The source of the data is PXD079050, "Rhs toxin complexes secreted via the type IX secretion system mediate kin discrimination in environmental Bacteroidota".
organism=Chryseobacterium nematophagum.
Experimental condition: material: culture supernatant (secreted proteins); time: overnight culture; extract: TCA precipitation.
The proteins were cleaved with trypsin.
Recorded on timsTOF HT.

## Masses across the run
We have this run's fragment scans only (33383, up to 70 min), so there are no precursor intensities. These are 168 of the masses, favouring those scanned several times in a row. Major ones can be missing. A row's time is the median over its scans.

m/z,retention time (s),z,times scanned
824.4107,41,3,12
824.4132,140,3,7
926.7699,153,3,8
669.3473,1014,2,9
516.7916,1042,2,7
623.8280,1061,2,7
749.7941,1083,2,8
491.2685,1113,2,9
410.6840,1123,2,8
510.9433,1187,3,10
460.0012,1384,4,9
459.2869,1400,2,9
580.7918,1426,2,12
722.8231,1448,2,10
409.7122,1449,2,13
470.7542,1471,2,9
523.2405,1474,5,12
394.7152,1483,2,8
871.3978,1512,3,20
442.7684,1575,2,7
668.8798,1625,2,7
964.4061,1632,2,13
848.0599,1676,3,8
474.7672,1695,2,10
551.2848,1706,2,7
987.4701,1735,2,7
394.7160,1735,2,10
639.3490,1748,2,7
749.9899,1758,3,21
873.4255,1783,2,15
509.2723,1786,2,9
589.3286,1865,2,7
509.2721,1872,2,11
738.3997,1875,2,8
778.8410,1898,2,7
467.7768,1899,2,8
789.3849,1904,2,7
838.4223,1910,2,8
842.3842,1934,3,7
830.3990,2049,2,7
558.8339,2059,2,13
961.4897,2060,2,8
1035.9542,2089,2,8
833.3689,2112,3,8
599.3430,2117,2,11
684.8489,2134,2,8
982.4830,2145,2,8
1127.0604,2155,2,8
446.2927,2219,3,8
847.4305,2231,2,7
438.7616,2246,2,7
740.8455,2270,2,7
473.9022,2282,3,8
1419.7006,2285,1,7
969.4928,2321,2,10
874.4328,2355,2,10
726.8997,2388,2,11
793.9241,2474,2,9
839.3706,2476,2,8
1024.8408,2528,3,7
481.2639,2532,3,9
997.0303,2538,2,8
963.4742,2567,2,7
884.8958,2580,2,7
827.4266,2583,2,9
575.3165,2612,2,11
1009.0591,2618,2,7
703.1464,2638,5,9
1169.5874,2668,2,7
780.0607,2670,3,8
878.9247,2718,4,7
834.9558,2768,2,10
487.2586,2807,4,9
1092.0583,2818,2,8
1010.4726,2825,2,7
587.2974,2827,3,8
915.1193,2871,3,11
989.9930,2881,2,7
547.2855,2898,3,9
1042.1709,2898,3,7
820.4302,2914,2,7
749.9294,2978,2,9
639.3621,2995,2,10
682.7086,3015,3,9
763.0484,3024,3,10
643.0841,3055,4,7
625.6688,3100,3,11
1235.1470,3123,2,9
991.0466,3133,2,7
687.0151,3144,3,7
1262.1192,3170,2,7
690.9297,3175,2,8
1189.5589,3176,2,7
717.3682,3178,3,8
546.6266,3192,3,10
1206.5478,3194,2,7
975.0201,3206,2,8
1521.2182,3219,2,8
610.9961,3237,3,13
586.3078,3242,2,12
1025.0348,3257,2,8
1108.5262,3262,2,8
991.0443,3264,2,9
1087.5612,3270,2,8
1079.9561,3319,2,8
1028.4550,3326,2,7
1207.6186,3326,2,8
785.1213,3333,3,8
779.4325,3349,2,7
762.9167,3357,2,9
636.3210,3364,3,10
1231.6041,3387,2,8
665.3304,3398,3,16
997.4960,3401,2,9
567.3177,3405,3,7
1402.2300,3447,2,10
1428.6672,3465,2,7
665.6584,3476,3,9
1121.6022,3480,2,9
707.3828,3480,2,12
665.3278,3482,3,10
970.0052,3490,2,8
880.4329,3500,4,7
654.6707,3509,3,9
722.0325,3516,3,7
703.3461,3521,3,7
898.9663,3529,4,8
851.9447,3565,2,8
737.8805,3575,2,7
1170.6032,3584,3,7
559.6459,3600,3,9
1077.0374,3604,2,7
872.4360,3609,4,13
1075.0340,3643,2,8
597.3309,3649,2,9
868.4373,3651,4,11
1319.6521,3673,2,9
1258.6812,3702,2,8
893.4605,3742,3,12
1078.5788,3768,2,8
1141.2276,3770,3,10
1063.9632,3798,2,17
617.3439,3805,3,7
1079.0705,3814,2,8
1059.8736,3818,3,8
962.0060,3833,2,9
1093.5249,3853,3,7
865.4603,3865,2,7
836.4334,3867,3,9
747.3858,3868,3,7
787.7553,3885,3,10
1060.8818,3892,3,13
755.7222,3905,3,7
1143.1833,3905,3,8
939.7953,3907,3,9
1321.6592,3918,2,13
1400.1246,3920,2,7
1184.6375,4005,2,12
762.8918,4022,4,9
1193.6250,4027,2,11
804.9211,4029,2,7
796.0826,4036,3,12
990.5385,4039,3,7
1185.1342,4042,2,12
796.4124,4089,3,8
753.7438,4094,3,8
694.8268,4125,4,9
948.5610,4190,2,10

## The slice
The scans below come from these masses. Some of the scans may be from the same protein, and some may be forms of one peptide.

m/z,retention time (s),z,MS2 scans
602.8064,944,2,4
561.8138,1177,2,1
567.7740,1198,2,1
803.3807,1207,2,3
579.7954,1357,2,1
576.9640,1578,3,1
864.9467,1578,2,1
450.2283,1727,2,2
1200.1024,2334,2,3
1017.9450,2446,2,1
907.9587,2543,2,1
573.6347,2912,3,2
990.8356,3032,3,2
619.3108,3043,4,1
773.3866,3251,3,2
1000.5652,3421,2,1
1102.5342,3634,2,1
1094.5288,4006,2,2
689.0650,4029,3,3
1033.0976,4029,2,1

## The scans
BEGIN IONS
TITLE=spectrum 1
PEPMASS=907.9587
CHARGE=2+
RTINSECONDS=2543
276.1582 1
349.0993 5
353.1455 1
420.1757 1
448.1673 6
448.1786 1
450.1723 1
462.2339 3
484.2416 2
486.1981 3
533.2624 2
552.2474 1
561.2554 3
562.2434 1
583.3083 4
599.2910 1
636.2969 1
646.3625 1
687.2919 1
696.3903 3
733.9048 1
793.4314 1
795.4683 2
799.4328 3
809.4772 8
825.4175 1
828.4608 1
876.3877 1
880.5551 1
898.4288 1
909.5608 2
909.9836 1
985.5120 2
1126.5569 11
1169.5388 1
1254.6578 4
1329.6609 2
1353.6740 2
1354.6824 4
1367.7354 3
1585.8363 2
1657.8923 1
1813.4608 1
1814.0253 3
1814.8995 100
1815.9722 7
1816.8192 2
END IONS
Annotated peaks:
- y2, 276.1582
- y3, 462.2339
- y5, 646.3625
- y9, 1126.5569
- y10, 1254.6578
- y11, 1367.7354
- y12^2, 733.9048
- y13^2, 799.4328
- b3, 349.0993
- b4, 448.1673
- b5, 561.2554
- b10, 1169.5388
- b12, 1353.6740
- a4, 420.1757
- precursor, 1814.8995
- internal PYGYA, 552.2474
Proposed sequence: GC[Carbamidomethyl]MVIKPYGYAIWEK (secure, 99%)
From: Proline--tRNA ligase (proS, A0A3M7TMM7)

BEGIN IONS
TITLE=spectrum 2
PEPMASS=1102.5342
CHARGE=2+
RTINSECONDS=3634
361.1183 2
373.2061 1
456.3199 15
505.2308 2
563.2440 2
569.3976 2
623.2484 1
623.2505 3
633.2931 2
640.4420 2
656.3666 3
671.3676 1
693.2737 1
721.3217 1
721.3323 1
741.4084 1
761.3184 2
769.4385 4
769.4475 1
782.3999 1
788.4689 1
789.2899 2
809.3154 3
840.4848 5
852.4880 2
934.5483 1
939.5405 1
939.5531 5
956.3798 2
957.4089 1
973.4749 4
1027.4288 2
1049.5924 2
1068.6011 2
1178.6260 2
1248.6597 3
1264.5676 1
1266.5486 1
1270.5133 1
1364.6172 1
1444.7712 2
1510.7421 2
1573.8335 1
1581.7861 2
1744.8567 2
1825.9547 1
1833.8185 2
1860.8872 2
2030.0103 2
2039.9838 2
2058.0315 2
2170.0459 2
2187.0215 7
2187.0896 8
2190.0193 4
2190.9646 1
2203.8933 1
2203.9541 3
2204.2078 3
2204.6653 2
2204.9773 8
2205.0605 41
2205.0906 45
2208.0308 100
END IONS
Annotated peaks:
- y4, 456.3199
- y5, 569.3976
- y6, 640.4420
- y8, 934.5483
- y11, 1248.6597
- y13, 1510.7421
- y14, 1581.7861
- y15, 1744.8567
- b3, 361.1183
- b5, 623.2484
- b7, 809.3154
- b8, 956.3798
- b9, 1027.4288
- b11, 1270.5133
- y14-H2O^2, 782.3999
- y16-H2O, 1825.9547
Proposed sequence: MNDVYADFAENFM[Oxidation]AIPVIK (probable, 90%)
From: Proline--tRNA ligase (proS, A0A3M7TMM7)

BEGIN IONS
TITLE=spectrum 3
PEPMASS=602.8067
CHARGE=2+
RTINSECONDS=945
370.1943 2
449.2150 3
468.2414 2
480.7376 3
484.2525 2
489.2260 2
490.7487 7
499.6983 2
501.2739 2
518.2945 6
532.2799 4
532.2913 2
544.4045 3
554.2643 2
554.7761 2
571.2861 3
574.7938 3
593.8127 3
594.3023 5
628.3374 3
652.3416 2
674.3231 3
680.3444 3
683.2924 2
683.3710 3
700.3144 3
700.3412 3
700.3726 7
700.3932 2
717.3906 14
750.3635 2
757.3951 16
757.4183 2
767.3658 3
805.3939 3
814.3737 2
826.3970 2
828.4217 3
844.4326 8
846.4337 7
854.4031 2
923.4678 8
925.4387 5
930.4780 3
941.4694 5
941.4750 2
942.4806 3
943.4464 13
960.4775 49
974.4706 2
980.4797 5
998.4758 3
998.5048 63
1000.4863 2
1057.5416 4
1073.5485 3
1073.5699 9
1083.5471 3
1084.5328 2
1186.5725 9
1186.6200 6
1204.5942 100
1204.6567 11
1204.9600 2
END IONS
Annotated peaks:
- y4, 518.2945
- y6, 717.3906
- y7, 846.4337
- y8, 960.4775
- y8^2, 480.7376
- y5-H2O, 628.3374
- y7-H2O, 828.4217
- y8-NH3, 943.4464
- precursor, 1204.5942
Proposed sequence: MINEAQKENK (secure, 99%)
From: Glycine zipper 2TM domain-containing protein (D1631_14620, A0A3M7LBG9)

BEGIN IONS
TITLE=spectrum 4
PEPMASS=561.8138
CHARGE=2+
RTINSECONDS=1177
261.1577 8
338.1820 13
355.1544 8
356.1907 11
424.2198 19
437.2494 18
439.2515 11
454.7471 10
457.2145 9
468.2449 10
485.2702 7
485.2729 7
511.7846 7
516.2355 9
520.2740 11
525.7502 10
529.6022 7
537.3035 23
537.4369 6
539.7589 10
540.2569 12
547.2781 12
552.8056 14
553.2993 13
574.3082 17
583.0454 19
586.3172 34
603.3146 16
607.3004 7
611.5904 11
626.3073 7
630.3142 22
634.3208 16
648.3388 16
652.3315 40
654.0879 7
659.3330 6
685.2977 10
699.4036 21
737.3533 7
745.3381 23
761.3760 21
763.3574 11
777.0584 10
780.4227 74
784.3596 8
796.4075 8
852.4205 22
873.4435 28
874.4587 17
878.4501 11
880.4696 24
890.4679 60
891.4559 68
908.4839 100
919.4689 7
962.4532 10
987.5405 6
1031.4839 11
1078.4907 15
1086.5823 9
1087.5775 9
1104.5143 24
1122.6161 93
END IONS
Annotated peaks:
- y2, 261.1577
- y3, 424.2198
- y4, 537.3035
- y5, 652.3315
- y6, 780.4227
- y7, 908.4839
- y7^2, 454.7471
- b5, 586.3172
- b6, 699.4036
- y4-NH3, 520.2740
- y5-H2O, 634.3208
- y7-H2O, 890.4679
- y7-NH3, 891.4559
- precursor-H2O^2, 552.8056
- precursor-NH3^2, 553.2993
- precursor, 1122.6161
- internal IQKD, 485.2729
Proposed sequence: TIQKDIYNK (secure, 99%)
From: Proline--tRNA ligase (proS, A0A3M7TMM7)

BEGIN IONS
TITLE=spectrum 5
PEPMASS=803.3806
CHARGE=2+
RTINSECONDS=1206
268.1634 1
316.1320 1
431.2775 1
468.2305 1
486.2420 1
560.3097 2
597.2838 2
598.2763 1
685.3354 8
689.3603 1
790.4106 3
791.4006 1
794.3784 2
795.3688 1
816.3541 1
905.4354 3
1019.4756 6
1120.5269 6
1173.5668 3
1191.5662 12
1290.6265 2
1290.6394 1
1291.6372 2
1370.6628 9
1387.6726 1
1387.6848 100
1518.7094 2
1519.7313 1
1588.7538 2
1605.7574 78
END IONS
Annotated peaks:
- y4, 431.2775
- y5, 560.3097
- y6, 689.3603
- y7, 790.4106
- y8, 905.4354
- y9, 1019.4756
- y10, 1120.5269
- y11, 1191.5662
- y12, 1290.6265
- y13, 1387.6848
- y14, 1518.7094
- b3, 316.1320
- b5, 486.2420
- b8, 816.3541
- y11-H2O, 1173.5668
- y13-NH3, 1370.6628
- y13-H2O^2, 685.3354
- b5-H2O, 468.2305
- precursor-H2O^2, 794.3784
- precursor, 1605.7574
- y12 13C, 1291.6372
Proposed sequence: SMPVATNDTEEGRAK (secure, 99%)
From: Glycine zipper 2TM domain-containing protein (D1631_14620, A0A3M7LBG9)

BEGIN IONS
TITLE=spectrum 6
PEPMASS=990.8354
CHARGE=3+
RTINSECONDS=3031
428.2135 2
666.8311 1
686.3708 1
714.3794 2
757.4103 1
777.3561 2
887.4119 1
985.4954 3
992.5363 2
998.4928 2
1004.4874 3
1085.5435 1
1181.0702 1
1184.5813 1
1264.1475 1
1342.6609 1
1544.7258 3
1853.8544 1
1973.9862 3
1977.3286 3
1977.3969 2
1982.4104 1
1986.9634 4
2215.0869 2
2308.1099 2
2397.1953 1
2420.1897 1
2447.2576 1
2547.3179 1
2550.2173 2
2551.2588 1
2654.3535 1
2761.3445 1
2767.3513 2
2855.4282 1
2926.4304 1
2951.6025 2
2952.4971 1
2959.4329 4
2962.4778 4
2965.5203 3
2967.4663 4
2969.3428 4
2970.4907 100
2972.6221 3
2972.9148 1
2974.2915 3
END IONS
Annotated peaks:
- y7, 777.3561
- y9, 1004.4874
- y12^2, 666.8311
- y14, 1544.7258
- y18, 1986.9634
- b6, 686.3708
- b7, 757.4103
- b23, 2551.2588
- b25, 2767.3513
- b22-NH3, 2397.1953
- precursor, 2970.4907
Proposed sequence: TN[Deamidated]LDKLAQVLTNNPDTNINIYGHTDGK (favoured, 65%)
From: Glycine zipper 2TM domain-containing protein (D1631_14620, A0A3M7LBG9), if the peptide is right

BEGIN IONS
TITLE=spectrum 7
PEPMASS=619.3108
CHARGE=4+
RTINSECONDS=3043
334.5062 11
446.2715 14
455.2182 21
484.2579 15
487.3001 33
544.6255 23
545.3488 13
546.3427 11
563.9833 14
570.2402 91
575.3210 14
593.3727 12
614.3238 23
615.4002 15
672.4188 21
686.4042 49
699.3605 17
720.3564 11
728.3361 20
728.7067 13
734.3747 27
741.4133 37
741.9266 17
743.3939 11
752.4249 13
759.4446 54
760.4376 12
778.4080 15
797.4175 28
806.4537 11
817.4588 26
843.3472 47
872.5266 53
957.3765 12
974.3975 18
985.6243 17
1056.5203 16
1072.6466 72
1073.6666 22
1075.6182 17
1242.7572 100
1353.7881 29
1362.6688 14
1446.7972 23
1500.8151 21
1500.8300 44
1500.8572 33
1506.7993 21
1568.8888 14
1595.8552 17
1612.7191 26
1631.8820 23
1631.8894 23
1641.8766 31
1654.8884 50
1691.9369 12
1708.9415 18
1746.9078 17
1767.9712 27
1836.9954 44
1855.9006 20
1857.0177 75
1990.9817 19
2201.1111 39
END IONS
Annotated peaks:
- y4, 487.3001
- y5, 615.4002
- y6, 672.4188
- y7, 759.4446
- y8, 872.5266
- y9, 985.6243
- y10, 1072.6466
- y11^2, 593.3727
- y12, 1242.7572
- y13^2, 686.4042
- y14, 1500.8300
- y15, 1631.8820
- y15^3, 544.6255
- y16, 1746.9078
- y18, 1990.9817
- y20, 2201.1111
- y20^3, 734.3747
- b4, 484.2579
- b6, 728.3361
- b7, 843.3472
- b8, 974.3975
- y13-H2O, 1353.7881
- y14-H2O^2, 741.9266
- internal PLDED, 570.2402
Proposed sequence: C[Carbamidomethyl]IPLDEDMEEGISLISGKPSKR (secure, 99%)
From: Proline--tRNA ligase (proS, A0A3M7TMM7)

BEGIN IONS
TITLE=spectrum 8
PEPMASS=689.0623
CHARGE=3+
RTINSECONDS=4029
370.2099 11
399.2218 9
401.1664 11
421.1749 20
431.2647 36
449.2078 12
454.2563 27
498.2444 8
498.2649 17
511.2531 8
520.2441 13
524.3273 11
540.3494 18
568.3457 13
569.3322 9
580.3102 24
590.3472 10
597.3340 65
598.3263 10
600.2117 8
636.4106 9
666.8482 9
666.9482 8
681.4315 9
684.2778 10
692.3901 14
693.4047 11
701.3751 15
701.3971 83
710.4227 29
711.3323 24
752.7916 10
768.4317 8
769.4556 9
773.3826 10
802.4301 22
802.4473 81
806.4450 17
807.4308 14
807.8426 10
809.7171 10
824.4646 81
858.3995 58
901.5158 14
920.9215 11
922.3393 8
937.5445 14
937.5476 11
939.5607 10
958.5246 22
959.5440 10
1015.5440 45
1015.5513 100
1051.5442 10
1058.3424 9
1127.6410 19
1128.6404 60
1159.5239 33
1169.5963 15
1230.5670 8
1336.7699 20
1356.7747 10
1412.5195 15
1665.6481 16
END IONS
Annotated peaks:
- y4, 431.2647
- y7, 701.3971
- y8, 802.4473
- y9, 901.5158
- y10, 958.5246
- y11, 1015.5513
- y12, 1128.6404
- b4, 370.2099
- b6, 498.2649
- b7, 597.3340
- b8, 710.4227
- b10, 824.4646
- b11, 937.5476
- b7-NH3, 580.3102
- b8-NH3, 693.4047
- b10-H2O, 806.4450
- b10-NH3, 807.4308
Proposed sequence: NAALGAVLGGIIGGVTGNVIGNK (secure, 99%)
From: Glycine zipper 2TM domain-containing protein (D1631_14620, A0A3M7LBG9)

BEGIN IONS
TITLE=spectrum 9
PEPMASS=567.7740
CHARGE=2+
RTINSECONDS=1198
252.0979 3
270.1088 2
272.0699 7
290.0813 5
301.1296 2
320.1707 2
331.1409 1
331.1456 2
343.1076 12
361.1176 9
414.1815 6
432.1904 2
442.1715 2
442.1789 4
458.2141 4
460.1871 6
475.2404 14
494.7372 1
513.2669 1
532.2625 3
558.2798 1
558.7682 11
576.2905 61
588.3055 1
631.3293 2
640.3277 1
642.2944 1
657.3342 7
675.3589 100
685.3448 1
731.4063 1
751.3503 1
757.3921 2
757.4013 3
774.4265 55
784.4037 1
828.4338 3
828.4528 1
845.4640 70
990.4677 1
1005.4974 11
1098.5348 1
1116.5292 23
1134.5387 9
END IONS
Annotated peaks:
- y3, 475.2404
- y4, 576.2905
- y5, 675.3589
- y6, 774.4265
- y7, 845.4640
- y8, 1005.4974
- b2, 290.0813
- b3, 361.1176
- b4, 460.1871
- y2-H2O, 320.1707
- y3-NH3, 458.2141
- y4-H2O, 558.2798
- y6-NH3, 757.4013
- y7-NH3, 828.4338
- y8-NH3^2, 494.7372
- b2-H2O, 272.0699
- b3-H2O, 343.1076
- b4-H2O, 442.1789
- b6-H2O, 642.2944
- a4, 432.1904
- precursor-H2O^2, 558.7682
- precursor, 1134.5387
- internal HY, 301.1296
- internal C[Carbamidomethyl]AV, 331.1456
Proposed sequence: EC[Carbamidomethyl]AVVTHYR (secure, 99%)
From: Proline--tRNA ligase (proS, A0A3M7TMM7)

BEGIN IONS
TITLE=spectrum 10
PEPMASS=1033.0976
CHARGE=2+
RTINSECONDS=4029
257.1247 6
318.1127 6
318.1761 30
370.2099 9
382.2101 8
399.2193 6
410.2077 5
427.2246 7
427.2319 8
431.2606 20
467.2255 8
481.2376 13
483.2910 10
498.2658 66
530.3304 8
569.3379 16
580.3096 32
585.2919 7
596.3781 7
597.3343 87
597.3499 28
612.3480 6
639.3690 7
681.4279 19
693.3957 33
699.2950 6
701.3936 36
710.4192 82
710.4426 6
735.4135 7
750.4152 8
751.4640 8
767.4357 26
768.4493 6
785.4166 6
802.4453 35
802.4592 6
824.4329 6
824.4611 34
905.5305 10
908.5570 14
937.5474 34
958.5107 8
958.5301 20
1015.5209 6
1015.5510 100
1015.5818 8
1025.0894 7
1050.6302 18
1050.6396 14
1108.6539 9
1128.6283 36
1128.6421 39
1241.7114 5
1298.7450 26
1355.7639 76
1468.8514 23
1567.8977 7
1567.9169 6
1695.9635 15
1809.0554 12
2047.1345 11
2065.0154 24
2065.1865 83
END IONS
Same neutral mass as scan 8, at another charge and at about the same time. Shared peaks include that scan's b10, b11, y4, y7, y8, y10, y11 and y12.
Annotated peaks:
- y3, 318.1761
- y4, 431.2606
- y5, 530.3304
- y7, 701.3936
- y8, 802.4453
- y10, 958.5301
- y11, 1015.5510
- y12, 1128.6421
- y13, 1241.7114
- y14, 1298.7450
- y15, 1355.7639
- y16, 1468.8514
- y17, 1567.9169
- y19, 1695.9635
- y20, 1809.0554
- b3, 257.1247
- b4, 370.2099
- b5, 427.2319
- b6, 498.2658
- b7, 597.3343
- b8, 710.4192
- b9, 767.4357
- b10, 824.4611
- b11, 937.5474
- b12, 1050.6302
- y8-NH3, 785.4166
- b5-NH3, 410.2077
- b6-NH3, 481.2376
- b7-NH3, 580.3096
- b8-NH3, 693.3957
- b9-NH3, 750.4152
- a7, 569.3379
- precursor, 2065.1865
Proposed sequence: NAALGAVLGGIIGGVTGNVIGNK (secure, 99%)
From: Glycine zipper 2TM domain-containing protein (D1631_14620, A0A3M7LBG9)

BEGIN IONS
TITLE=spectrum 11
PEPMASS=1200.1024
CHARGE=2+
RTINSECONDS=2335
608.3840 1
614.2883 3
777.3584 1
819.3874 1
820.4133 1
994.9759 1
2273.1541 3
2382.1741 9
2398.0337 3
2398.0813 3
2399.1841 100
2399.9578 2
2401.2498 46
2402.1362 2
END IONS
Annotated peaks:
- y6, 614.2883
- y7, 777.3584
- b6-H2O, 608.3840
- precursor, 2399.1841
Proposed sequence: LAQVLTN[Deamidated]NPDTNINIYGHTDGK (outside chance, 15%) or LAQVLTNNPDTN[Deamidated]INIYGHTDGK (outside chance, 10%) or LAQVLTNNPDTNIN[Deamidated]IYGHTDGK (outside chance, 10%) or LAQVLTNNPDTNINIYGHTDGK selected as M+1 (outside chance, 10%)
From: Glycine zipper 2TM domain-containing protein (D1631_14620, A0A3M7LBG9), if the peptide is right

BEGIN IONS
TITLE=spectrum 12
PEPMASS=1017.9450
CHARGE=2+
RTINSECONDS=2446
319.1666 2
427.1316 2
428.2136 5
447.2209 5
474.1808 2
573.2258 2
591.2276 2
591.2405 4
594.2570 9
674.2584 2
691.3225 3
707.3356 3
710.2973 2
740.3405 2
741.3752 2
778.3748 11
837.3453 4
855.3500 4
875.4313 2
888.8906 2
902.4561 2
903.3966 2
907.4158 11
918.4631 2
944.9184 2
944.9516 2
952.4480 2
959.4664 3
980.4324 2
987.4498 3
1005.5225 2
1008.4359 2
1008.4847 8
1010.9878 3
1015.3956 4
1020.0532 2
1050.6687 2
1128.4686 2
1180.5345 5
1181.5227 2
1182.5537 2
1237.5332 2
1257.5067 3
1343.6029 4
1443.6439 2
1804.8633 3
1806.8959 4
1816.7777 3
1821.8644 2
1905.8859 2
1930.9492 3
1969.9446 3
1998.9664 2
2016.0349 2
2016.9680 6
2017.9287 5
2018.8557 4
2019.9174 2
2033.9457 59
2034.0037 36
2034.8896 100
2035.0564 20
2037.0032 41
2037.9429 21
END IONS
Annotated peaks:
- y3, 319.1666
- y4, 447.2209
- y5, 594.2570
- y6, 707.3356
- y7, 778.3748
- y8, 907.4158
- y10, 1180.5345
- y11, 1343.6029
- y16, 1816.7777
- b6, 591.2405
- b8, 855.3500
- b9, 1015.3956
- b10, 1128.4686
- b11, 1257.5067
- b6-H2O, 573.2258
- b8-H2O, 837.3453
- precursor, 2034.8896
Proposed sequence: FAGADETYC[Carbamidomethyl]IEALM[Oxidation]QDGK (secure, 99%)
From: Proline--tRNA ligase (proS, A0A3M7TMM7)

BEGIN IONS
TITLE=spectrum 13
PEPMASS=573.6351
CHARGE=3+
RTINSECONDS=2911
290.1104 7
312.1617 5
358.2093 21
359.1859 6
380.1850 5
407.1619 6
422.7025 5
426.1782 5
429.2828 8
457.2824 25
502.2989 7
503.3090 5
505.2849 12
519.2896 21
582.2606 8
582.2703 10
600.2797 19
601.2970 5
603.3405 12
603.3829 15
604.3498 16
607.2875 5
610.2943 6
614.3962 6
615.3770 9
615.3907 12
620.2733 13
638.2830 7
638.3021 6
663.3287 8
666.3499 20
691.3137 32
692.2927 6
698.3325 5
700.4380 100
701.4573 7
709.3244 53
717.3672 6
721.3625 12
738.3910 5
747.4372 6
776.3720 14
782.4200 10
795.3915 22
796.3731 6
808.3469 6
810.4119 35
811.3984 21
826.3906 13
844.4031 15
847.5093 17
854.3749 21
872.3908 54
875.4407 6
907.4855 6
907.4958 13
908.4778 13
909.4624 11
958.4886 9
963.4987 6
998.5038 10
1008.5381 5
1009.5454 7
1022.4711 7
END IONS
Annotated peaks:
- y5, 603.3829
- y6, 700.4380
- y7, 847.5093
- b6, 638.2830
- b7, 709.3244
- b8, 872.3908
- b4-H2O, 407.1619
- b6-H2O, 620.2733
- b7-H2O, 691.3137
- b7-NH3, 692.2927
- b8-H2O, 854.3749
- a6, 610.2943
- internal FPL, 358.2093
- internal PLFV, 457.2824
Proposed sequence: ETGHVNAYFPLFVPK (probable, 90%)
From: Proline--tRNA ligase (proS, A0A3M7TMM7)

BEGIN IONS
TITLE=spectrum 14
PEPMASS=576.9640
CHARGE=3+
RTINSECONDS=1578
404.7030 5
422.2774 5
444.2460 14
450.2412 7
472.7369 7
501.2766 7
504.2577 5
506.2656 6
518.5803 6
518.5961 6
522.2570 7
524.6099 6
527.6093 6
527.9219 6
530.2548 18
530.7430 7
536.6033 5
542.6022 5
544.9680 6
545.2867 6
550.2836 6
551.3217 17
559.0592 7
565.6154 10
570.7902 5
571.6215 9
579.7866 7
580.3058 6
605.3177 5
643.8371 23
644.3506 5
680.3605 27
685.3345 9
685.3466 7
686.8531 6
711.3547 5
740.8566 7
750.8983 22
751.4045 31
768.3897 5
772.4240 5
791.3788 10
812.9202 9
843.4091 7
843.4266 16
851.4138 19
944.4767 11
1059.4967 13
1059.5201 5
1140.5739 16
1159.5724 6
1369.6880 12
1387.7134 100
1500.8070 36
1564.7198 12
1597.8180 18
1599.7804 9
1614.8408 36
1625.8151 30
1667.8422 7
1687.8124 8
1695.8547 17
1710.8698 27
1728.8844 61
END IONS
Annotated peaks:
- y3, 422.2774
- y4, 551.3217
- y5, 680.3605
- y6, 843.4266
- y7, 944.4767
- y7^2, 472.7369
- y8, 1059.4967
- y8^2, 530.2548
- y9^2, 579.7866
- y10^2, 643.8371
- y11, 1387.7134
- y12, 1500.8070
- y12^2, 750.8983
- y13, 1614.8408
- y9-H2O, 1140.5739
- y9-H2O^2, 570.7902
- y11-H2O, 1369.6880
- y11-H2O^2, 685.3466
- y13-NH3, 1597.8180
- b7-NH3, 768.3897
- precursor, 1728.8844
- internal TKVD, 444.2460
- y12^2 13C, 751.4045
Proposed sequence: NNITKVDTYEEFKK (secure, 99%)
From: Proline--tRNA ligase (proS, A0A3M7TMM7)

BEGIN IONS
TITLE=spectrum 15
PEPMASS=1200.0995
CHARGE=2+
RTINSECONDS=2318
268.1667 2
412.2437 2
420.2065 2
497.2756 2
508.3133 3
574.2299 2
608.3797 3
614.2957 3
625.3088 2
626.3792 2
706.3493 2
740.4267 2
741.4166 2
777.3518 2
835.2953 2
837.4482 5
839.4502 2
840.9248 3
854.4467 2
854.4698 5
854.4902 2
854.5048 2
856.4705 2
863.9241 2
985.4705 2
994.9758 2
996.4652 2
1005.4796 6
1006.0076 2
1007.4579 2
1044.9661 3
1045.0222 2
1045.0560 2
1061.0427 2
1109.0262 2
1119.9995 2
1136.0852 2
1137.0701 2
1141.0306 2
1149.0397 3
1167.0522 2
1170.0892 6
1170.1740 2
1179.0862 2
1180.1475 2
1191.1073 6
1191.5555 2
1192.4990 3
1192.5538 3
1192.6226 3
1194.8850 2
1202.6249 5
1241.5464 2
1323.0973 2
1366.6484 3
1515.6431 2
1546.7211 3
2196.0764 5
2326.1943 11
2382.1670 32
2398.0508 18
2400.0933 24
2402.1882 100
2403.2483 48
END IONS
Annotated peaks:
- y4, 420.2065
- y6, 614.2957
- y7, 777.3518
- y9, 1005.4796
- b6, 626.3792
- b7, 740.4267
- b8, 854.4698
- b20, 2196.0764
- y18-H2O^2, 985.4705
- b5-NH3, 508.3133
- b6-H2O, 608.3797
- b8-NH3, 837.4482
- precursor-H2O^2, 1191.1073
Proposed sequence: LAQVLTNNPDTNIN[Deamidated]IYGHTDGK (outside chance, 35%) or LAQVLTNNPDTN[Deamidated]INIYGHTDGK (outside chance, 30%) or LAQVLTNNPDTNINIYGHTDGK selected as M+1 (outside chance, 10%)
From: Glycine zipper 2TM domain-containing protein (D1631_14620, A0A3M7LBG9), if the peptide is right

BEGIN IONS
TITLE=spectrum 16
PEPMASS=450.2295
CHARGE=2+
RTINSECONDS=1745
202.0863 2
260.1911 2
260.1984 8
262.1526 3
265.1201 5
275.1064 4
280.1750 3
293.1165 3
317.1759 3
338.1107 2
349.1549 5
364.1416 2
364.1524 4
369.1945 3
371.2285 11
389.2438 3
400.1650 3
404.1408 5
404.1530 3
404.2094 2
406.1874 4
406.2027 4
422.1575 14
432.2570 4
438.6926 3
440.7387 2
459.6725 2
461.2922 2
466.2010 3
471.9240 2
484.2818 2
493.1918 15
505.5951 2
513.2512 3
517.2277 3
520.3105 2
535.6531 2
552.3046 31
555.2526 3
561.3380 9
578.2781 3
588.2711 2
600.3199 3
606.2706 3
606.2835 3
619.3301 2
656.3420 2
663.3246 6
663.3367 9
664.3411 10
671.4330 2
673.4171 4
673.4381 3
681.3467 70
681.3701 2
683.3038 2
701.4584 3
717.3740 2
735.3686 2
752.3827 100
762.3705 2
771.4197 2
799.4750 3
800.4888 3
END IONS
Annotated peaks:
- y2, 260.1984
- y3, 389.2438
- y4, 552.3046
- y5, 681.3467
- y6, 752.3827
- y3-H2O, 371.2285
- y5-H2O, 663.3367
- y6-NH3, 735.3686
- internal EY-CO, 265.1201
- internal EY, 293.1165
- internal AEY, 364.1524
- internal EYE, 422.1575
- internal AEYE, 493.1918
Proposed sequence: FAEYELK (secure, 99%)
From: Proline--tRNA ligase (proS, A0A3M7TMM7)

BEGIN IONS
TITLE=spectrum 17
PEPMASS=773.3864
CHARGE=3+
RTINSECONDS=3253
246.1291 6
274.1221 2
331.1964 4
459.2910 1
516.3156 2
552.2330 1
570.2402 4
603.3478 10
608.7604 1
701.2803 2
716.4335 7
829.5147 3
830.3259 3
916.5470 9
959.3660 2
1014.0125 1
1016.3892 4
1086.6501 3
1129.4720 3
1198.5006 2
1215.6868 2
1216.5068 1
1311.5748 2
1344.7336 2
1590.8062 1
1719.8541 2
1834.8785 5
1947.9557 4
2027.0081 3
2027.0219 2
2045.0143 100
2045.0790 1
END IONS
Against scan 7, this peptide measures about 156.08 Da lighter. Shifted by that mass: that scan's y8 to 716.4335 (y7 here), y14 to 1344.7336 (y13 here), y16 to 1590.8062 (y15 here), y18 to 1834.8785 (y17 here), y20 to 2045.0143 (y19 here).
Annotated peaks:
- y3, 331.1964
- y4, 459.2910
- y5, 516.3156
- y6, 603.3478
- y7, 716.4335
- y8, 829.5147
- y9, 916.5470
- y11, 1086.6501
- y12, 1215.6868
- y13, 1344.7336
- y15, 1590.8062
- y16, 1719.8541
- y17, 1834.8785
- y18, 1947.9557
- y19, 2045.0143
- b2, 274.1221
- y19-H2O, 2027.0081
- y19-H2O^2, 1014.0125
- a2, 246.1291
- internal PLDED, 570.2402
- internal PLDEDM, 701.2803
Proposed sequence: C[Carbamidomethyl]IPLDEDMEEGISLISGKPSK (secure, 99%)
From: Proline--tRNA ligase (proS, A0A3M7TMM7)

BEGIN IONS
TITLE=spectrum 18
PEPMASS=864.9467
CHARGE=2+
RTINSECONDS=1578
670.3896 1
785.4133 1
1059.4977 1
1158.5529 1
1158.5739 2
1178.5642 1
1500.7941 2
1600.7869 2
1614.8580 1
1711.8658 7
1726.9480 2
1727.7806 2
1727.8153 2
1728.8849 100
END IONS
The same neutral mass as scan 14, in a different charge state and at about the same time. Shared peaks include that scan's y8, y12 and y13.
Annotated peaks:
- y8, 1059.4977
- y9, 1158.5739
- y12, 1500.7941
- y13, 1614.8580
- b6, 670.3896
- b7, 785.4133
- b10, 1178.5642
- precursor, 1728.8849
Proposed sequence: NNITKVDTYEEFKK (probable, 90%)
From: Proline--tRNA ligase (proS, A0A3M7TMM7)

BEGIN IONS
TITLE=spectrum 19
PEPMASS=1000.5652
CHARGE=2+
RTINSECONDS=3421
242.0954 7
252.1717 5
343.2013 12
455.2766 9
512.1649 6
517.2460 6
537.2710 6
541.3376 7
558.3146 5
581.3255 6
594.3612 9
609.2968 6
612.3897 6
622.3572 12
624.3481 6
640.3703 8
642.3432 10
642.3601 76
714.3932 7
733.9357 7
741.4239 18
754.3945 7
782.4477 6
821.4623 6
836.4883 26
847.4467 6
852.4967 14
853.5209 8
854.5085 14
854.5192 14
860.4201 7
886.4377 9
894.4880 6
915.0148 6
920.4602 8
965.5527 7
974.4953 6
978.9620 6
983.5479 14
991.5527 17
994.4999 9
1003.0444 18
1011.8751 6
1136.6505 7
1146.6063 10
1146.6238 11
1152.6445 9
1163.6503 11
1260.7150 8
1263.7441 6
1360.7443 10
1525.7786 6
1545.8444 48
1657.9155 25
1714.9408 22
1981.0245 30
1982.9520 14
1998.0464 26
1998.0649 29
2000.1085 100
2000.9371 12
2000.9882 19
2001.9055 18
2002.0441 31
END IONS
Annotated peaks:
- y6, 642.3601
- y9, 983.5479
- y10, 1146.6238
- y12, 1360.7443
- y15, 1657.9155
- y16, 1714.9408
- b4, 343.2013
- b7, 640.3703
- b8, 741.4239
- b9, 854.5085
- b11, 1146.6063
- y6-H2O, 624.3481
- y9-H2O, 965.5527
- b7-H2O, 622.3572
- b9-H2O, 836.4883
- precursor-H2O^2, 991.5527
- precursor, 2000.1085
Proposed sequence: ATIGPTVTLYEIVPEAGIR (probable, 90%)
From: DNA translocase FtsK (D1632_10530, A0A3M7LCR4)

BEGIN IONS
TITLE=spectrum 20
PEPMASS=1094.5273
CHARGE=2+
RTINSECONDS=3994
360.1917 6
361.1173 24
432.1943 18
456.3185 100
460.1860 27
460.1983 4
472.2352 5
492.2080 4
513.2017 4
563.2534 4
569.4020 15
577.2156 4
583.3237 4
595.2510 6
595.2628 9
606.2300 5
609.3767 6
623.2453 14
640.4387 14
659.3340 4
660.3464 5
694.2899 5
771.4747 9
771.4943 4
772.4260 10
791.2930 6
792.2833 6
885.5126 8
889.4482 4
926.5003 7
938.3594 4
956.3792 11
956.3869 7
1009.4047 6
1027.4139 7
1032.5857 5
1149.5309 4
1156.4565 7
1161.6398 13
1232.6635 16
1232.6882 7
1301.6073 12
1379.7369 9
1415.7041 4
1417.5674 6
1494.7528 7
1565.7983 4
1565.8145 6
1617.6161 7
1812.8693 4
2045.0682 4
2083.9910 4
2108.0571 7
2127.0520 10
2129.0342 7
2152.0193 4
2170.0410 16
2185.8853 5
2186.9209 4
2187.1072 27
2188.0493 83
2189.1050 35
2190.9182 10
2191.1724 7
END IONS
Compared with scan 2, the neutral mass is about 16.01 Da lighter. Shared peaks include scan 2's b3, b5, b8, b9, y4, y5 and y6. Shifted by that mass: scan 2's y11 to 1232.6635, y13 to 1494.7528, y14 to 1565.7983.
Annotated peaks:
- y4, 456.3185
- y5, 569.4020
- y6, 640.4387
- y7, 771.4747
- y9, 1032.5857
- y10, 1161.6398
- y11, 1232.6635
- y12, 1379.7369
- y13, 1494.7528
- y14, 1565.7983
- b3, 361.1173
- b4, 460.1860
- b5, 623.2453
- b6, 694.2899
- b8, 956.3792
- b9, 1027.4139
- b10, 1156.4565
- b12, 1417.5674
- b5-NH3, 606.2300
- b7-H2O, 791.2930
- b7-NH3, 792.2833
- b8-H2O, 938.3594
- b9-H2O, 1009.4047
- a5, 595.2510
- precursor, 2188.0493
- internal NDVY, 492.2080
Proposed sequence: MNDVYADFAENFMAIPVIK (secure, 99%)
From: Proline--tRNA ligase (proS, A0A3M7TMM7)

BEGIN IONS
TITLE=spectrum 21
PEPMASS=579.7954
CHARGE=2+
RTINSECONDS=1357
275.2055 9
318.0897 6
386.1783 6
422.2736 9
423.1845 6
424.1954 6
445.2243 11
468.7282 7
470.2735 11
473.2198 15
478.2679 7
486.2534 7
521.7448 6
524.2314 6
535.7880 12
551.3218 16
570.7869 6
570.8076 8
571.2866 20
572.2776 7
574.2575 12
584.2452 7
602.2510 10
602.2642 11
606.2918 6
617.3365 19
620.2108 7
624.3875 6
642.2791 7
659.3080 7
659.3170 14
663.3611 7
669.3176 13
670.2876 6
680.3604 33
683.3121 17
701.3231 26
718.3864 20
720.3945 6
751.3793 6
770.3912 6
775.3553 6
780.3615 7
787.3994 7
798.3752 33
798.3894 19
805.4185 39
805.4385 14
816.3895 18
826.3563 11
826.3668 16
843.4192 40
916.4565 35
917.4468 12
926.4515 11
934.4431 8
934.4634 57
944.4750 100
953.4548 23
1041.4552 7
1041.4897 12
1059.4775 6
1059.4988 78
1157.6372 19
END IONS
Against scan 14, this peptide measures about 570.29 Da lighter. Shared peaks include that scan's y3, y4, y5, y6, y7 and y8.
Annotated peaks:
- y2, 275.2055
- y3, 422.2736
- y4, 551.3218
- y5, 680.3604
- y6, 843.4192
- y7, 944.4750
- y8, 1059.4988
- y7-H2O, 926.4515
- y8-H2O, 1041.4897
- y8-NH3^2, 521.7448
- precursor-H2O^2, 570.7869
Proposed sequence: VDTYEEFKK (probable, 90%)
From: Proline--tRNA ligase (proS, A0A3M7TMM7)

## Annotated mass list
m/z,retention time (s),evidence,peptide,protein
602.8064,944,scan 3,MINEAQKENK,Glycine zipper 2TM domain-containing protein (A0A3M7LBG9)
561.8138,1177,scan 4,TIQKDIYNK,proS
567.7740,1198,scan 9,EC[Carbamidomethyl]AVVTHYR,proS
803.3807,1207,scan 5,SMPVATNDTEEGRAK,Glycine zipper 2TM domain-containing protein (A0A3M7LBG9)
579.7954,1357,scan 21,VDTYEEFKK,proS
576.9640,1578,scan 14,NNITKVDTYEEFKK,proS
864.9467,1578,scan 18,NNITKVDTYEEFKK,proS
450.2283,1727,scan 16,FAEYELK,proS
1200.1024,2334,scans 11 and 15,LAQVLTNNPDTNIN[Deamidated]IYGHTDGK (only a guess),"Glycine zipper 2TM domain-containing protein (A0A3M7LBG9), if the peptide is right"
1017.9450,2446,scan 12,FAGADETYC[Carbamidomethyl]IEALM[Oxidation]QDGK,proS
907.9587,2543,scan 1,GC[Carbamidomethyl]MVIKPYGYAIWEK,proS
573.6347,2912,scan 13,ETGHVNAYFPLFVPK,proS
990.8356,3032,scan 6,TN[Deamidated]LDKLAQVLTNNPDTNINIYGHTDGK (uncertain),"Glycine zipper 2TM domain-containing protein (A0A3M7LBG9), if the peptide is right"
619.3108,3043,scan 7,C[Carbamidomethyl]IPLDEDMEEGISLISGKPSKR,proS
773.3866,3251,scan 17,C[Carbamidomethyl]IPLDEDMEEGISLISGKPSK,proS
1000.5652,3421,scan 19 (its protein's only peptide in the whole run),ATIGPTVTLYEIVPEAGIR,DNA translocase FtsK (A0A3M7LCR4) (rests on one peptide)
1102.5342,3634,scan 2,MNDVYADFAENFM[Oxidation]AIPVIK,proS
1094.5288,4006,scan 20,MNDVYADFAENFMAIPVIK,proS
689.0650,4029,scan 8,NAALGAVLGGIIGGVTGNVIGNK,Glycine zipper 2TM domain-containing protein (A0A3M7LBG9)
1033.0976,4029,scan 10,NAALGAVLGGIIGGVTGNVIGNK,Glycine zipper 2TM domain-containing protein (A0A3M7LBG9)

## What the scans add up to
- Scans 1, 2, 4, 7, 9, 12, 13, 14, 16, 17, 18, 20 and 21: 11 peptides of Proline--tRNA ligase (proS, A0A3M7TMM7). These scans cover residues 32-46, 57-71, 87-95, 190-208, 217-234, 349-355, 401-409, 416-429 and 462-483 of its 491 residues.
- Scans 3, 5, 8 and 10: 3 peptides of Glycine zipper 2TM domain-containing protein (D1631_14620, A0A3M7LBG9). These scans cover residues 58-80, 193-207 and 221-230 of its 230 residues. Scans 6, 11 and 15 may belong here too.